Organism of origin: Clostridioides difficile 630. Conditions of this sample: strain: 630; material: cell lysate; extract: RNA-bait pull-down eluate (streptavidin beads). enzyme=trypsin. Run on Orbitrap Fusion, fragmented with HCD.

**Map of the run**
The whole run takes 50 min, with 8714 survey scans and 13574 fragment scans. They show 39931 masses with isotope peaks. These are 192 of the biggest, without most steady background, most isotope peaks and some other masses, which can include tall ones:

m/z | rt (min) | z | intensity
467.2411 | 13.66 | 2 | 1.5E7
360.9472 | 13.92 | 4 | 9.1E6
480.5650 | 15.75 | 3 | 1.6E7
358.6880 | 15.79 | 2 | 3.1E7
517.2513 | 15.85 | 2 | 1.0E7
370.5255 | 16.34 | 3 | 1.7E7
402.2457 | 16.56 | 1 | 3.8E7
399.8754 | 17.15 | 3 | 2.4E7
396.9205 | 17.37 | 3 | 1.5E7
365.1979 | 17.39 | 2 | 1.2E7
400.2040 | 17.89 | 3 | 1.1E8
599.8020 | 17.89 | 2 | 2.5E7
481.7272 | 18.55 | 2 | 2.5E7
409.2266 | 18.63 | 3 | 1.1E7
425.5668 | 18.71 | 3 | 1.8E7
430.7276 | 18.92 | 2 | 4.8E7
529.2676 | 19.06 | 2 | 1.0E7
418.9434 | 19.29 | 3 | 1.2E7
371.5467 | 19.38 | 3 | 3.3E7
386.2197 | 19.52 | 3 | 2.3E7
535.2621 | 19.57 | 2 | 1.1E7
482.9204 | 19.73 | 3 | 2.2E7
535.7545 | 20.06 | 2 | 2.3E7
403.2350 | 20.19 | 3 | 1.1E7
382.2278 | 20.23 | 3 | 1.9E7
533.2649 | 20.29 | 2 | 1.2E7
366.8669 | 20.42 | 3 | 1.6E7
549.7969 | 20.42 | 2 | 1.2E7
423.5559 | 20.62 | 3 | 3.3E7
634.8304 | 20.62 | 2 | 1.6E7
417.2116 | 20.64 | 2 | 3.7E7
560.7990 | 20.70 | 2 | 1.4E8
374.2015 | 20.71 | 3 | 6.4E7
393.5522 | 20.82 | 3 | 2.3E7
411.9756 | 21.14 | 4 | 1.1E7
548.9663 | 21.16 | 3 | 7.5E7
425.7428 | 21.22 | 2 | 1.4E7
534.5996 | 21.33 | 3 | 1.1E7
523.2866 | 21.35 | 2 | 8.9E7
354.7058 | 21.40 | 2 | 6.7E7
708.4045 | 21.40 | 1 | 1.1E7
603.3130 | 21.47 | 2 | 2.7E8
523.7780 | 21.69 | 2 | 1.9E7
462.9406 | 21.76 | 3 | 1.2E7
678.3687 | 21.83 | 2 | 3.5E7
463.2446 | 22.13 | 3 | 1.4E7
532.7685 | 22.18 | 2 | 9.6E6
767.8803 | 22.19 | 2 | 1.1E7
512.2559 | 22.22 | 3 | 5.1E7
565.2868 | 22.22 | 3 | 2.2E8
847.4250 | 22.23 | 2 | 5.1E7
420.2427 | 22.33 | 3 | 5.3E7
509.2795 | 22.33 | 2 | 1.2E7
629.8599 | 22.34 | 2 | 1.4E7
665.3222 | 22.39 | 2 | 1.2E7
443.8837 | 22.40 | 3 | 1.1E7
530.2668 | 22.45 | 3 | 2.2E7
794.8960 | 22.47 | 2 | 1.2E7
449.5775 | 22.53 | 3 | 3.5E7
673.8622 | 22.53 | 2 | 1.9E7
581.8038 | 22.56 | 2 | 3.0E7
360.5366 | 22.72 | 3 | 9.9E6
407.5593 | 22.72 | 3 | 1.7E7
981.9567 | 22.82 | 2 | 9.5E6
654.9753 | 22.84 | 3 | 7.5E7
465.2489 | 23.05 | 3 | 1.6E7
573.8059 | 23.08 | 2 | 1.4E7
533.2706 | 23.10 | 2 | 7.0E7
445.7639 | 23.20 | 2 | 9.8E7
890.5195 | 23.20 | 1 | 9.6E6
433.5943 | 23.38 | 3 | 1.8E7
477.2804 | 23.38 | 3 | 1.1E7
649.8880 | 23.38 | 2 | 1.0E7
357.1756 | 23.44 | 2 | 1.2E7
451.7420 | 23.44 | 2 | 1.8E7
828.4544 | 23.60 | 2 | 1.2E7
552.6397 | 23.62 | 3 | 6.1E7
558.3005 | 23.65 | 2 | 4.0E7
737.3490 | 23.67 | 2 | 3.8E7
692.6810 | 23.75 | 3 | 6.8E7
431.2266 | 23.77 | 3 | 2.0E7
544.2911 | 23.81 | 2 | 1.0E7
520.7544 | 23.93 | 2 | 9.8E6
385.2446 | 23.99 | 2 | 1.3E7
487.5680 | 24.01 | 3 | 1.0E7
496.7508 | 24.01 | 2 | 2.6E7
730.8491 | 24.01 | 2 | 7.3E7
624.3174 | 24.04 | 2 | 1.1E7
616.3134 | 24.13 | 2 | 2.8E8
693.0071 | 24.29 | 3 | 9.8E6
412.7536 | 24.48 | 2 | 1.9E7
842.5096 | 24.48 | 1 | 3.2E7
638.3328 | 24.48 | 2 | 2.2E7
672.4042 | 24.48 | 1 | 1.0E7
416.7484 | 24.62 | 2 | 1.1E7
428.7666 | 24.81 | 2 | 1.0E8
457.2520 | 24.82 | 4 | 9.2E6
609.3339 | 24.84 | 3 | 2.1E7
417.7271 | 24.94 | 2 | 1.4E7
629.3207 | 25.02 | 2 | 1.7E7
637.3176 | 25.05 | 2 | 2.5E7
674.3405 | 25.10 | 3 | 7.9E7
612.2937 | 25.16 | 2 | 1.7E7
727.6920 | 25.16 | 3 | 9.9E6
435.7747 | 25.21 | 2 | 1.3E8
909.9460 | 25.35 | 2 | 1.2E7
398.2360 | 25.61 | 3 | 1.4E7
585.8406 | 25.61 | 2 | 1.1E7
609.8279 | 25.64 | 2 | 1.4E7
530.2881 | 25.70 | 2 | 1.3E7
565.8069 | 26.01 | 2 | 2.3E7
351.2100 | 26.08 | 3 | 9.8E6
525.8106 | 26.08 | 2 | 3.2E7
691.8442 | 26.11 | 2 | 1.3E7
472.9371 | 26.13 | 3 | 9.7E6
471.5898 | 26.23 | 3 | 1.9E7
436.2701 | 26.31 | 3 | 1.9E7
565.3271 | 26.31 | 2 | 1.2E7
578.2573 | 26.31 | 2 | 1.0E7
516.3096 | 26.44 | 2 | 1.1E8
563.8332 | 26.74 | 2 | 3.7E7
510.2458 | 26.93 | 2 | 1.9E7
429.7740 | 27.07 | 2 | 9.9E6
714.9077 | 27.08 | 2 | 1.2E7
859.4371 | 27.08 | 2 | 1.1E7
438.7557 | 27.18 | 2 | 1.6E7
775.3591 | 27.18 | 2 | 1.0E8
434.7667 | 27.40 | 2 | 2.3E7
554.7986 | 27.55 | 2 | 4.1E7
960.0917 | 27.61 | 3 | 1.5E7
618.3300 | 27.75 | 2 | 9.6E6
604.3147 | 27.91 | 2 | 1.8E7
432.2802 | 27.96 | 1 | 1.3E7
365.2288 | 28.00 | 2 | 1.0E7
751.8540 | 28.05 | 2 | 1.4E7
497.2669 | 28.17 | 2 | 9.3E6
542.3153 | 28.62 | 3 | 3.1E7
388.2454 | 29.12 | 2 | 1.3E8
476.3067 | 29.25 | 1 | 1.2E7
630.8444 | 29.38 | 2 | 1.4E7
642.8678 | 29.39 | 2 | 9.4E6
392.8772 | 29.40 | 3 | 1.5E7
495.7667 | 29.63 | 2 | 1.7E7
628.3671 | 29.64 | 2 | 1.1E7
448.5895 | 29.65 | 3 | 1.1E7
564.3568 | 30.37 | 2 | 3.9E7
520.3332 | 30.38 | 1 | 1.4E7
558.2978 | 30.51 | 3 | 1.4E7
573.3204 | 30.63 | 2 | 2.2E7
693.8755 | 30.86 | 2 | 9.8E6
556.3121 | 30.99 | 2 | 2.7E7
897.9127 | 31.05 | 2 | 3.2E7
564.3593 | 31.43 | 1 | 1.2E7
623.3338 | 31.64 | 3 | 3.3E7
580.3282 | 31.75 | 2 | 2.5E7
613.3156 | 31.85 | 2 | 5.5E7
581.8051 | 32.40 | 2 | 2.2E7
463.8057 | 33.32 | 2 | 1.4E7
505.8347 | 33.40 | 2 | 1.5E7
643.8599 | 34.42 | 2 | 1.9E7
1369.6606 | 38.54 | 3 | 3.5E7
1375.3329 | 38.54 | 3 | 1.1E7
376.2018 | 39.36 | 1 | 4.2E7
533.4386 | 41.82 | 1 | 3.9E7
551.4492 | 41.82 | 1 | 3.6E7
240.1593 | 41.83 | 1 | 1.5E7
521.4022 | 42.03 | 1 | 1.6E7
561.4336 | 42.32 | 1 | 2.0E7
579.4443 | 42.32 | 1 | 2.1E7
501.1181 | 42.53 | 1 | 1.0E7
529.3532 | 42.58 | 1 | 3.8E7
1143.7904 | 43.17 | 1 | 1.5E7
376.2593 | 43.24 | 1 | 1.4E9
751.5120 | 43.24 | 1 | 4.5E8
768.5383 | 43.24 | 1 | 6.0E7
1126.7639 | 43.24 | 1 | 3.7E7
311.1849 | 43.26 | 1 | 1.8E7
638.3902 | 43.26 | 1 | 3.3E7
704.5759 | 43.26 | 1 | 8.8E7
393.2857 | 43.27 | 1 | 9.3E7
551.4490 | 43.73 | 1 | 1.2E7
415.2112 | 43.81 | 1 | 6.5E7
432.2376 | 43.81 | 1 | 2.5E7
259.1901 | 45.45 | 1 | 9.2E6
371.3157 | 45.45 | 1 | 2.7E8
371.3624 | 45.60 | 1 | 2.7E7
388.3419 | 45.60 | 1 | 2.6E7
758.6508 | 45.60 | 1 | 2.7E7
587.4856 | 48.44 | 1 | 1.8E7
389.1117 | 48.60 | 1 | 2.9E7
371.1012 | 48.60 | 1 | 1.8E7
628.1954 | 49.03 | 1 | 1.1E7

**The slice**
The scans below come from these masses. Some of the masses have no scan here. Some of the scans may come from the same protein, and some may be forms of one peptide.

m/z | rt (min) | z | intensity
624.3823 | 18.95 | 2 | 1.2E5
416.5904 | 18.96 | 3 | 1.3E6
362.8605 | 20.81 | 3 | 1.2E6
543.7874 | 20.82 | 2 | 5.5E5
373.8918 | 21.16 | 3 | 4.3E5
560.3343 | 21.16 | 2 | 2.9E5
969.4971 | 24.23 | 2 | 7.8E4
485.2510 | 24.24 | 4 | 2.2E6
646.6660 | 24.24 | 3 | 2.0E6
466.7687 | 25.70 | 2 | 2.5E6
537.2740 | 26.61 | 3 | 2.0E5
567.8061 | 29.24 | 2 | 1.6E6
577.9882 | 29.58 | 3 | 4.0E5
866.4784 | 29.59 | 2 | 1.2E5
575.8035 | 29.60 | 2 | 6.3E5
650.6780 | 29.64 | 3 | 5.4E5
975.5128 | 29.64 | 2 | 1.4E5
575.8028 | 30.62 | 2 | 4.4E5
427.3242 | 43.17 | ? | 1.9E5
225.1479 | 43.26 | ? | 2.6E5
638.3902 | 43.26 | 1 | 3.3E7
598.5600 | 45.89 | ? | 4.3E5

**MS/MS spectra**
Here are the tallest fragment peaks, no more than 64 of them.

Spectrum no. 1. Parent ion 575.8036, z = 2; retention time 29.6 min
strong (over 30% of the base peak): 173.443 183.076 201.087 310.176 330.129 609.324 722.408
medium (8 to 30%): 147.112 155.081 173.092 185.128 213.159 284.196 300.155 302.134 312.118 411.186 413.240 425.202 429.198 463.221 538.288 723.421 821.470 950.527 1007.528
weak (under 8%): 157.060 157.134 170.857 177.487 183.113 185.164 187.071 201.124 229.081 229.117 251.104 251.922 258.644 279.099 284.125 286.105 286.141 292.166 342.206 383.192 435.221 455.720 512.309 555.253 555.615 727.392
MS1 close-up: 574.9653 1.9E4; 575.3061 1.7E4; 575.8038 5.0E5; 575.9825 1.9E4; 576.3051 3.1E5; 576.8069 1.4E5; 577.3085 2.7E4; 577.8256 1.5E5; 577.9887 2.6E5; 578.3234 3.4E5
Proposed peptides:
- [Acetyl]-TGEVIALDYK (fairly confident)
Peak assignments: {"147.11": "y1", "157.13": "internal IA-28", "173.09": "a2", "183.08": "b2-18", "185.13": "internal IA", "185.16": "internal VI-28", "187.07": "internal GE", "201.09": "b2", "201.12": "internal EV-28", "213.16": "internal VI", "229.12": "internal EV", "251.10": "internal DY-28", "279.10": "internal DY", "284.20": "internal VIA", "286.14": "internal GEV", "292.17": "y2-18", "300.16": "internal ALD", "302.13": "a3", "310.18": "y2", "312.12": "b3-18", "330.13": "b3", "411.19": "b4-18", "413.24": "internal EVIA", "425.20": "y3", "429.20": "b4", "463.22": "internal ALDY", "538.29": "y4", "609.32": "y5", "722.41": "y6", "821.47": "y7", "950.53": "y8"}

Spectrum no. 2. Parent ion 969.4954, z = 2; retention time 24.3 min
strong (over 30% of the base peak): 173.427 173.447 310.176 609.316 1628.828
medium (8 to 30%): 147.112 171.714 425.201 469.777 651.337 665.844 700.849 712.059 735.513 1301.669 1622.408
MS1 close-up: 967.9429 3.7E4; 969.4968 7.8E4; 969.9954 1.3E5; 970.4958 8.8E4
Relative to scan 1, the neutral mass is about 787.38 Da heavier. Shared peaks include scan 1's y1, y2, y3 and y5.
Proposed peptides:
- AEKDETRTGEVIALDYK (fairly confident)
Peak assignments: {"147.11": "y1", "310.18": "y2", "425.20": "y3", "609.32": "y5", "700.85": "b13^2+", "1628.83": "b15"}

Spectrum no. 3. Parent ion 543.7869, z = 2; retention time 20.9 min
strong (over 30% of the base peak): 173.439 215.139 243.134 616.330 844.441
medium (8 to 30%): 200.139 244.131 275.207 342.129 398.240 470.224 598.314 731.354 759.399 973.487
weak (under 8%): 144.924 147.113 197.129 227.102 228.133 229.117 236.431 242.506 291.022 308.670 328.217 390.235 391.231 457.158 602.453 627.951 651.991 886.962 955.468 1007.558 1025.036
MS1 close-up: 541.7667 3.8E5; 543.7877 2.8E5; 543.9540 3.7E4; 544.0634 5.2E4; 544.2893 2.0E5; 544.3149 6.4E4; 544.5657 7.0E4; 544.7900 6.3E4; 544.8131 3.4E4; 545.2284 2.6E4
Proposed peptides:
- LEIDPEDKK (confident)
Peak assignments: {"147.11": "y1", "215.14": "a2", "227.10": "internal PE", "229.12": "internal ID", "243.13": "b2", "244.13": "internal DK", "275.21": "y2", "308.67": "y5^2+", "342.13": "internal DPE", "390.24": "y3", "457.16": "internal DPED", "470.22": "internal PEDK", "598.31": "y5-18", "616.33": "y5", "731.35": "y6", "844.44": "y7", "955.47": "y8-18", "973.49": "y8"}

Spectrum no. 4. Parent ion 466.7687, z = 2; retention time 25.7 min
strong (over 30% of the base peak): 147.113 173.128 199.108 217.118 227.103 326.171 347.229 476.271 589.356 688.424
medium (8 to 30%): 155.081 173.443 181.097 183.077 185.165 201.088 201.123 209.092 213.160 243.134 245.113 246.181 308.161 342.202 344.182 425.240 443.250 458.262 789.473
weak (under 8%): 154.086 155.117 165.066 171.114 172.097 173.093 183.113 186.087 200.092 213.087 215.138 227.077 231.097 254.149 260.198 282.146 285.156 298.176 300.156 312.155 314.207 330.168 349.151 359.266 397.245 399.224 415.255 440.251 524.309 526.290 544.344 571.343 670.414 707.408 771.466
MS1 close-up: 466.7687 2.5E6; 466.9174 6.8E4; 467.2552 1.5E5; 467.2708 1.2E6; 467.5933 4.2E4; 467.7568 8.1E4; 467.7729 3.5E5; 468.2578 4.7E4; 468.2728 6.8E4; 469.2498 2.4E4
Proposed peptides:
- [Acetyl]-TTVLETVK (fairly confident)
Peak assignments: {"147.11": "y1", "173.13": "internal TV-28", "183.11": "internal TV-18", "185.17": "internal VL-28", "201.12": "internal TV", "213.09": "internal ET-18", "213.16": "internal VL", "215.14": "internal LE-28", "217.12": "a2", "227.10": "b2-18", "231.10": "internal ET", "243.13": "internal LE", "245.11": "b2", "246.18": "y2", "312.16": "internal ETV-18", "314.21": "internal TVL", "326.17": "b3-18", "330.17": "internal ETV", "342.20": "internal VLE", "344.18": "b3", "347.23": "y3", "443.25": "internal TVLE", "458.26": "y4-18", "476.27": "y4", "571.34": "y5-18", "589.36": "y5", "670.41": "y6-18", "688.42": "y6", "771.47": "y7-18", "789.47": "y7"}

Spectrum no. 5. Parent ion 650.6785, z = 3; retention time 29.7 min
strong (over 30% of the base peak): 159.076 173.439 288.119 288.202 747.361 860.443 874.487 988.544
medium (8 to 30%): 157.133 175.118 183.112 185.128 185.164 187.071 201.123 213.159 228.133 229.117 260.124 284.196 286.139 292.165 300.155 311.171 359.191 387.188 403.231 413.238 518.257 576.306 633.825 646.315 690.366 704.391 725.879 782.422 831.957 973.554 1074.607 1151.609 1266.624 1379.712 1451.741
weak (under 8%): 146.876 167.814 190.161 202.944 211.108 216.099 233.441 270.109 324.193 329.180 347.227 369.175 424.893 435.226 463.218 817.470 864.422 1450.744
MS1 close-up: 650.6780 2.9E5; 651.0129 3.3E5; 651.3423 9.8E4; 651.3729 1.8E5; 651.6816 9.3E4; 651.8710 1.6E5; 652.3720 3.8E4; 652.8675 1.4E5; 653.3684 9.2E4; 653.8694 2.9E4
Proposed peptides:
- TGEVIALDYKITQDDIR (confident)
Peak assignments: {"157.13": "internal IA-28", "159.08": "b2", "175.12": "y1", "185.13": "internal IA", "185.16": "internal VI-28", "187.07": "internal GE", "201.12": "internal EV-28", "211.11": "internal EV-18", "213.16": "internal VI", "229.12": "internal EV", "260.12": "a3", "270.11": "b3-18", "284.20": "internal VIA", "286.14": "internal GEV", "288.12": "b3", "288.20": "y2", "292.17": "internal YK", "300.16": "internal ALD", "359.19": "a4", "369.18": "b4-18", "387.19": "b4", "403.23": "y3", "413.24": "internal EVIA", "463.22": "internal ALDY", "518.26": "y4", "576.31": "y9^2+", "633.83": "y10^2+", "646.32": "y5", "690.37": "y11^2+", "725.88": "y12^2+", "747.36": "y6", "782.42": "y13^2+", "831.96": "y14^2+", "860.44": "y7", "988.54": "y8", "1151.61": "y9", "1266.62": "y10", "1379.71": "y11", "1450.74": "y12", "1451.74": "y12 13C"}
Probable second peptide in the scan: LNTVGIDLETVK [z=2] - b2 228.13, b3 329.18, y3 347.23, y7 817.47, y8 874.49, y9 973.55, y10 1074.61

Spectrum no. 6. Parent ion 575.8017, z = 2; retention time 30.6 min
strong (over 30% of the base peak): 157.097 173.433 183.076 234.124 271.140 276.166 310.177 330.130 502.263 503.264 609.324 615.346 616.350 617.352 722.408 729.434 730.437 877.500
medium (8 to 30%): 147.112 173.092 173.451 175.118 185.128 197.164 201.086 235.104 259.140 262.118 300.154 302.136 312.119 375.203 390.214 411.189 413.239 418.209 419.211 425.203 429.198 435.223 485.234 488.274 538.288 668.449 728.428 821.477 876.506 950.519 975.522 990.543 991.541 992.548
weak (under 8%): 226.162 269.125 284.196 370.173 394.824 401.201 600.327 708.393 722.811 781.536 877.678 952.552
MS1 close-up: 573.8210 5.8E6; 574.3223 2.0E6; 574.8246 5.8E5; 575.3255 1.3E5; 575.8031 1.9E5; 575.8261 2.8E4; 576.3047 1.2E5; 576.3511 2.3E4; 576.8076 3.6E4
Same precursor as scan 1. Shared peaks include scan 1's y1, y2, y3, y4, y5, y6, y7 and y8.
Proposed peptides:
- [Acetyl]-TGEVIALDYK (leaning)
Peak assignments: {"147.11": "y1", "173.09": "a2", "183.08": "b2-18", "201.09": "b2", "284.20": "internal VIA", "300.15": "internal ALD", "302.14": "a3", "310.18": "y2", "312.12": "b3-18", "330.13": "b3", "401.20": "a4", "411.19": "b4-18", "413.24": "internal EVIA", "425.20": "y3", "429.20": "b4", "538.29": "y4", "609.32": "y5", "708.39": "b7-18", "722.41": "y6", "821.48": "y7", "950.52": "y8"}

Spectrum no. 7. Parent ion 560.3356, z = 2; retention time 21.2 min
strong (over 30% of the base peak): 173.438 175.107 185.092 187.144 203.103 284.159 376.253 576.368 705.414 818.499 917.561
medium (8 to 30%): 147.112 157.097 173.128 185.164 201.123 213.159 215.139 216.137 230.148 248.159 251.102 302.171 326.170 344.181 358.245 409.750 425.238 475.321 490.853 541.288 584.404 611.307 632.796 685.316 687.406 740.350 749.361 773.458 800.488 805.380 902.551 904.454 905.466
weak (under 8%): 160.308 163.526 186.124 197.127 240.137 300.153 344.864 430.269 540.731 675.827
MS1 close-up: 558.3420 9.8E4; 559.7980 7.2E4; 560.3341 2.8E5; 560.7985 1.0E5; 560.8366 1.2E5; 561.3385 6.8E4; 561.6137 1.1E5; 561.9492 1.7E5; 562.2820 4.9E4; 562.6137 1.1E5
Proposed peptides:
- TTVLETVKTK (confident)
Peak assignments: {"147.11": "y1", "173.13": "internal TV-28", "175.11": "a2", "185.09": "b2-18", "185.16": "internal VL-28", "201.12": "internal TV", "203.10": "b2", "213.16": "internal VL", "230.15": "y2-18", "248.16": "y2", "284.16": "b3-18", "302.17": "b3", "326.17": "internal LET-18", "344.18": "internal LET", "358.25": "y3-18", "376.25": "y3", "409.75": "y7^2+", "475.32": "y4", "576.37": "y5", "687.41": "y6-18", "705.41": "y6", "800.49": "y7-18", "818.50": "y7", "917.56": "y8"}

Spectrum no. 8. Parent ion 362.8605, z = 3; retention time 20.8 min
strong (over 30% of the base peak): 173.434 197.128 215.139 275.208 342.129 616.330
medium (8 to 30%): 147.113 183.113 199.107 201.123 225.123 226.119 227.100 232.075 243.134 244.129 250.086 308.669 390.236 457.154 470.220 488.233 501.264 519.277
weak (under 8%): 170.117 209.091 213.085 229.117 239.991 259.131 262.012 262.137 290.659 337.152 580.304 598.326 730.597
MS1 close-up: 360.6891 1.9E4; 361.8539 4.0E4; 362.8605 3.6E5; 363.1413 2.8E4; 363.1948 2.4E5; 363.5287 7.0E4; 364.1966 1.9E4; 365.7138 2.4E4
The same neutral mass as scan 3, in a different charge state and at about the same time. Shared peaks include that scan's b2, y1, y2, y3, y5 and y5^2+.
Proposed peptides:
- LEIDPEDKK (confident)
Peak assignments: {"147.11": "y1", "201.12": "internal ID-28", "213.09": "internal DP", "215.14": "a2", "225.12": "b2-18", "229.12": "internal ID", "243.13": "b2", "244.13": "internal DK", "275.21": "y2", "308.67": "y5^2+", "342.13": "internal DPE", "390.24": "y3", "457.15": "internal DPED", "501.26": "y4-18", "519.28": "y4", "616.33": "y5"}

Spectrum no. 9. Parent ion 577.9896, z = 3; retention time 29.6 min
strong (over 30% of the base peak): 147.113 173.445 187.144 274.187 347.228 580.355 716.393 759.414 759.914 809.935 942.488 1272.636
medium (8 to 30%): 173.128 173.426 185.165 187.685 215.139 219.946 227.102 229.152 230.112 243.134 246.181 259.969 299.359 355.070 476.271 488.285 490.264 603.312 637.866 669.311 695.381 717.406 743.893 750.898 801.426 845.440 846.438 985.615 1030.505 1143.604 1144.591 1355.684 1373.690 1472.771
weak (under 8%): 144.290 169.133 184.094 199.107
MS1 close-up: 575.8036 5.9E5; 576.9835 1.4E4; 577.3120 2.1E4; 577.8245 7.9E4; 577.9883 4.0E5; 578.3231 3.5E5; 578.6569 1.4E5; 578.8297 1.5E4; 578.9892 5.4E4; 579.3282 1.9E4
Against scan 4, the neutral mass is about 799.42 Da heavier. The peaks in common include scan 4's y1, y2, y3 and y4. Moved by the same mass: scan 4's b3 to 1143.60 (b10 here).
Proposed peptides:
- ITQDDIRTTVLETVK (confident)
Peak assignments: {"147.11": "y1", "187.14": "a2", "215.14": "b2", "229.15": "y2-17", "230.11": "internal TQ", "243.13": "internal LE", "246.18": "y2", "347.23": "y3", "476.27": "y4", "580.36": "y10^2+", "637.87": "y11^2+", "669.31": "b6-17", "695.38": "y12^2+", "743.89": "b13^2+", "750.90": "y13-17^2+", "759.41": "y13^2+", "759.91": "y13^2+ 13C", "801.43": "y14-17^2+", "809.94": "y14^2+", "1143.60": "b10"}
Probable second peptide in the scan: LVPEIDVDVR [z=2] - y2 274.19, y4 488.29, y5 603.31, y6 716.39, y7 845.44, y8 942.49

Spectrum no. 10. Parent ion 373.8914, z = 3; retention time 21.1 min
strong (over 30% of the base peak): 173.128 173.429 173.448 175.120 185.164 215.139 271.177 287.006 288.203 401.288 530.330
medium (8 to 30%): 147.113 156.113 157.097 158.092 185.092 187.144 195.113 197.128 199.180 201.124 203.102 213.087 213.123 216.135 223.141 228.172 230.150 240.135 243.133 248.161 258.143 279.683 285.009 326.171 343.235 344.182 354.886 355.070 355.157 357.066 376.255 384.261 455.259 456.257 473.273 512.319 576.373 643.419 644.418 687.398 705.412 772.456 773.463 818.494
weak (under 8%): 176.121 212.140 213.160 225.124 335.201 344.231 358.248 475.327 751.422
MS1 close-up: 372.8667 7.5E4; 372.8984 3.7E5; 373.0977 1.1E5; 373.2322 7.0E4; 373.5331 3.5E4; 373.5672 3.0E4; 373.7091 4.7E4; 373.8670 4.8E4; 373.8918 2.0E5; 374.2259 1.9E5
Same neutral mass as scan 7, in a different charge state and at about the same time. The peaks in common include that scan's b2, y1, y2, y3, y4, y5, y6 and y7.
Proposed peptides:
- TTVLETVKTK (fairly confident)
Peak assignments: {"147.11": "y1", "185.09": "b2-18", "203.10": "b2", "230.15": "y2-18", "248.16": "y2", "279.68": "y5-18^2+", "358.25": "y3-18", "376.26": "y3", "475.33": "y4", "576.37": "y5", "687.40": "y6-18", "705.41": "y6", "818.49": "y7"}
Probable second peptide in the scan: SKKEIELLR [z=3] - y1 175.12, b2 216.14, y2 288.20, b3 344.23, y3 401.29, b4 473.27, y4 530.33, y6 772.46

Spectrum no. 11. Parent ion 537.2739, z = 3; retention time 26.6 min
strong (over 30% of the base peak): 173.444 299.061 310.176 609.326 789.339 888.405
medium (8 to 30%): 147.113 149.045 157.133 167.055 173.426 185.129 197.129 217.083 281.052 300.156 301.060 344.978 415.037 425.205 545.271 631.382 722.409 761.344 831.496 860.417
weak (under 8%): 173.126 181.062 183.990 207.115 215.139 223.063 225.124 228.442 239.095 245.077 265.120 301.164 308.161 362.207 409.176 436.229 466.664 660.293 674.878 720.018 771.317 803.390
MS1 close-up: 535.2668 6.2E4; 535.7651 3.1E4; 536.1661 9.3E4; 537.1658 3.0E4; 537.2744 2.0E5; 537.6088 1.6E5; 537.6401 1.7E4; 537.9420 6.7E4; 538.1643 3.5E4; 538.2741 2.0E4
Against scan 2, this peptide measures about 328.18 Da lighter. Shared peaks include that scan's y1, y2, y3 and y5.
Proposed peptides:
- DETRTGEVIALDYK (confident)
Peak assignments: {"147.11": "y1", "157.13": "internal IA-28", "185.13": "internal IA", "217.08": "a2", "245.08": "b2", "300.16": "internal ALD", "310.18": "y2", "425.21": "y3", "609.33": "y5", "660.29": "b6", "722.41": "y6", "761.34": "a7", "789.34": "b7", "860.42": "a8", "888.41": "b8"}

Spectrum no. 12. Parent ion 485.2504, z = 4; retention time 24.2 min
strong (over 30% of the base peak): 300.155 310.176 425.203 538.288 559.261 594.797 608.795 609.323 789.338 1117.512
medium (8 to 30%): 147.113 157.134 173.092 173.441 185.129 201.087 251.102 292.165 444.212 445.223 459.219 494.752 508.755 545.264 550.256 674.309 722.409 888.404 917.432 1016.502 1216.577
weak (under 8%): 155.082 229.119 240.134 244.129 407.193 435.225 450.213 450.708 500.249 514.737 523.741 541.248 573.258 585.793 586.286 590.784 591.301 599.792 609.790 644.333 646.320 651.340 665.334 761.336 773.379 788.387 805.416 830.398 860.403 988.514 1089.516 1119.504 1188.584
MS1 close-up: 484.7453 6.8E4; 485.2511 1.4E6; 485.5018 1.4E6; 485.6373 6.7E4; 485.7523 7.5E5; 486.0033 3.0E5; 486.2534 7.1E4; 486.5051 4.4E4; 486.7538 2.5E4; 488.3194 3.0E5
Same neutral mass as scan 2, in a different charge state and at about the same time. Shared peaks include scan 2's y1, y2, y3 and y5.
Proposed peptides:
- AEKDETRTGEVIALDYK (confident)
Peak assignments: {"147.11": "y1", "157.13": "internal IA-28", "173.09": "a2", "185.13": "internal IA", "201.09": "b2", "229.12": "internal EV", "244.13": "internal KD", "292.17": "y2-18", "300.16": "internal ALD", "310.18": "y2", "407.19": "y3-18", "425.20": "y3", "444.21": "b4", "538.29": "y4", "550.26": "b10-18^2+", "559.26": "b10^2+", "573.26": "b5", "599.79": "b11-18^2+", "608.80": "b11^2+", "609.32": "y5", "665.33": "b12^2+", "722.41": "y6", "805.42": "y14^2+", "830.40": "b7", "1089.52": "a10", "1117.51": "b10", "1188.58": "a11", "1216.58": "b11"}

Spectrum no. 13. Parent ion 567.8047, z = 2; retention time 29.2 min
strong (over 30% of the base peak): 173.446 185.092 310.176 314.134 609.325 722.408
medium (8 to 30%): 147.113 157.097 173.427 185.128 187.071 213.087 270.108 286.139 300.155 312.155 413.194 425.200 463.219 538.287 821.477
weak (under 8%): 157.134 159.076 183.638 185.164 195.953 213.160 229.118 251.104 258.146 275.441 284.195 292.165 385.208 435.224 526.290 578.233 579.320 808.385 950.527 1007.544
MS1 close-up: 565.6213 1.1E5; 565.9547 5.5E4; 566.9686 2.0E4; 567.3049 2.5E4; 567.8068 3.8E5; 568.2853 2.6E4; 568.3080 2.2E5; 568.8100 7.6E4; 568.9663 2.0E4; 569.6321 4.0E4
Compared with scan 1, this peptide measures about 16.00 Da lighter. Recurring here: that scan's y1, y2, y3, y4, y5, y6, y7 and y8. Moved by the same mass: that scan's b2 to 185.09, b3 to 314.13.
Proposed peptides:
- [Delta:H(2)C(2)]-TGEVIALDYK (fairly confident)
Peak assignments: {"147.11": "y1", "157.10": "a2", "157.13": "internal IA-28", "159.08": "internal GE-28", "185.09": "b2", "185.13": "internal IA", "185.16": "internal VI-28", "187.07": "internal GE", "213.16": "internal VI", "229.12": "internal EV", "284.20": "internal VIA", "286.14": "a3", "292.17": "y2-18", "300.16": "internal ALD", "310.18": "y2", "314.13": "b3", "425.20": "y3", "463.22": "internal ALDY", "526.29": "b5", "538.29": "y4", "579.32": "b6-18", "609.33": "y5", "722.41": "y6", "821.48": "y7", "950.53": "y8", "1007.54": "y9"}

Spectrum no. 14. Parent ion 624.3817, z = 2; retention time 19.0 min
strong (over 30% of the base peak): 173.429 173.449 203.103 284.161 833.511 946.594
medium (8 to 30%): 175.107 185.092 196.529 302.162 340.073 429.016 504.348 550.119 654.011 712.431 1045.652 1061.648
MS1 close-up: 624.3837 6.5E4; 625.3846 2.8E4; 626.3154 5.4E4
Against scan 7, the neutral mass is about 128.09 Da heavier. Shared peaks include that scan's b2. Shifted by that mass: scan 7's y3 to 504.35 (y4 here), y6 to 833.51 (y7 here), y7 to 946.59 (y8 here), y8 to 1045.65 (y9 here).
Proposed peptides:
- TTVLETVKTKK (fairly confident)
Peak assignments: {"175.11": "a2", "185.09": "b2-18", "203.10": "b2", "284.16": "b3-18", "504.35": "y4", "833.51": "y7", "946.59": "y8", "1045.65": "y9"}

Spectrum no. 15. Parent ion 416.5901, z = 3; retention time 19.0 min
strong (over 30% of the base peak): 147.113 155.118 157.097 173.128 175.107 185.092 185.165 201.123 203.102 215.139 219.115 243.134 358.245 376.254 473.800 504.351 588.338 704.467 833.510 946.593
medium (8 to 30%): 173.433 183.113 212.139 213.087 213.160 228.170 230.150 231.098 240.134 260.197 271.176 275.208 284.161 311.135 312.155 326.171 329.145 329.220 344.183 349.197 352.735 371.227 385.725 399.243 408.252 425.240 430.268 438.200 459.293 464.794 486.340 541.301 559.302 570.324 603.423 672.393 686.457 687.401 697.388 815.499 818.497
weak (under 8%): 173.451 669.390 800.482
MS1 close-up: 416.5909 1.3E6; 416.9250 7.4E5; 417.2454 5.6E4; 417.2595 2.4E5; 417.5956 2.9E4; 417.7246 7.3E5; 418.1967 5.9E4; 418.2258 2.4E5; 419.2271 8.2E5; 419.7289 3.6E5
Same neutral mass as scan 14, at another charge and at about the same time. Recurring here: scan 14's b2, y4, y7 and y8.
Proposed peptides:
- TTVLETVKTKK (confident)
Peak assignments: {"147.11": "y1", "173.13": "internal TV-28", "175.11": "a2", "183.11": "internal TV-18", "185.09": "b2-18", "185.17": "internal VL-28", "201.12": "internal TV", "203.10": "b2", "212.14": "internal KT-18", "213.09": "internal ET-18", "213.16": "internal VL", "215.14": "internal LE-28", "228.17": "internal VK", "230.15": "internal KT", "231.10": "internal ET", "243.13": "internal LE", "275.21": "y2", "284.16": "b3-18", "326.17": "internal LET-18", "329.22": "internal TVK", "344.18": "internal LET", "352.74": "y6^2+", "358.25": "y3-18", "376.25": "y3", "408.25": "y7-18^2+", "430.27": "internal TVKT", "464.79": "y8-18^2+", "473.80": "y8^2+", "486.34": "y4-18", "504.35": "y4", "603.42": "y5", "686.46": "y6-18", "704.47": "y6", "815.50": "y7-18", "833.51": "y7", "946.59": "y8"}

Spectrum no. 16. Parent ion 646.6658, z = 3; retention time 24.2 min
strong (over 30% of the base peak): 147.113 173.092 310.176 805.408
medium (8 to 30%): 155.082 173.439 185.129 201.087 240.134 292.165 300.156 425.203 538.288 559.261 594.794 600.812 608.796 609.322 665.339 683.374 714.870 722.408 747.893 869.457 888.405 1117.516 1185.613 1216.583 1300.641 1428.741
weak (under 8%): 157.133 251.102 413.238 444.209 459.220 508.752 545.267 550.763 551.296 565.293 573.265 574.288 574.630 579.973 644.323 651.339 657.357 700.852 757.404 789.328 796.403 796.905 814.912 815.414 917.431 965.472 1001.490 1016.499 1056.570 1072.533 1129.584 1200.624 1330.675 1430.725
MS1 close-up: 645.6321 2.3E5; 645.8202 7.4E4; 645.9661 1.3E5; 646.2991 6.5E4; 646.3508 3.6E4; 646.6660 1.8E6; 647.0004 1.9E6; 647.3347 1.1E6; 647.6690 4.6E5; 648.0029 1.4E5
The same neutral mass as scan 2, at another charge and at about the same time. Shared peaks include scan 2's b13^2+, y1, y2, y3 and y5.
Proposed peptides:
- AEKDETRTGEVIALDYK (confident)
Peak assignments: {"147.11": "y1", "157.13": "internal IA-28", "173.09": "a2", "185.13": "internal IA", "201.09": "b2", "292.17": "y2-18", "300.16": "internal ALD", "310.18": "y2", "413.24": "internal EVIA", "425.20": "y3", "444.21": "b4", "538.29": "y4", "559.26": "b10^2+", "579.97": "y15^3+", "608.80": "b11^2+", "609.32": "y5", "665.34": "b12^2+", "683.37": "y12^2+", "700.85": "b13^2+", "722.41": "y6", "747.89": "y13^2+", "757.40": "b14^2+", "796.40": "y14-18^2+", "796.91": "y14-17^2+", "805.41": "y14^2+", "814.91": "b15^2+", "815.41": "b15^2+ 13C", "869.46": "y15^2+", "1117.52": "b10", "1216.58": "b11"}

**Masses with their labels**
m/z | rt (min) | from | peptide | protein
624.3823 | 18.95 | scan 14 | TTVLETVKTKK | etfA1
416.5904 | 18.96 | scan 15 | TTVLETVKTKK | etfA1
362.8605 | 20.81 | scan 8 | LEIDPEDKK | etfA1
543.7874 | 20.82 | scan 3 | LEIDPEDKK | etfA1
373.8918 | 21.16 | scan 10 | TTVLETVKTK | etfA1
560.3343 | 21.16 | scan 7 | TTVLETVKTK | etfA1
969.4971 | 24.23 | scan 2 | AEKDETRTGEVIALDYK | etfA1
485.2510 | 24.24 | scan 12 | AEKDETRTGEVIALDYK | etfA1
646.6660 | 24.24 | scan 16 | AEKDETRTGEVIALDYK | etfA1
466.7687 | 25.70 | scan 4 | [Acetyl]-TTVLETVK | etfA1
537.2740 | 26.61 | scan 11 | DETRTGEVIALDYK | etfA1
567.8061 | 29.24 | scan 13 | [Delta:H(2)C(2)]-TGEVIALDYK | etfA1
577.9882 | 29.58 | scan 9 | ITQDDIRTTVLETVK | etfA1
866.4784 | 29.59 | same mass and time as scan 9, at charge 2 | ITQDDIRTTVLETVK | etfA1
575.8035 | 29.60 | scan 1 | [Acetyl]-TGEVIALDYK | etfA1
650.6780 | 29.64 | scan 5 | TGEVIALDYKITQDDIR | etfA1
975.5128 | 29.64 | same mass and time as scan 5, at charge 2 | TGEVIALDYKITQDDIR | etfA1
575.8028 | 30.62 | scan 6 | [Acetyl]-TGEVIALDYK (uncertain) | etfA1, if the peptide is right
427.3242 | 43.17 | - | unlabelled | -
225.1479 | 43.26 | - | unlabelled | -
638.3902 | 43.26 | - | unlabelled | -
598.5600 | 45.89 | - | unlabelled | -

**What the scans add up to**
- Scans 1, 2, 3, 4, 5, 7, 8, 9, 10, 11, 12, 13, 14, 15 and 16: 9 peptides of Alpha-subunit of electron transfer flavoprotein (etfA1, Q188I8). These scans cover residues 132-140 and 176-210 of its 345 residues. Scan 6 may belong here too.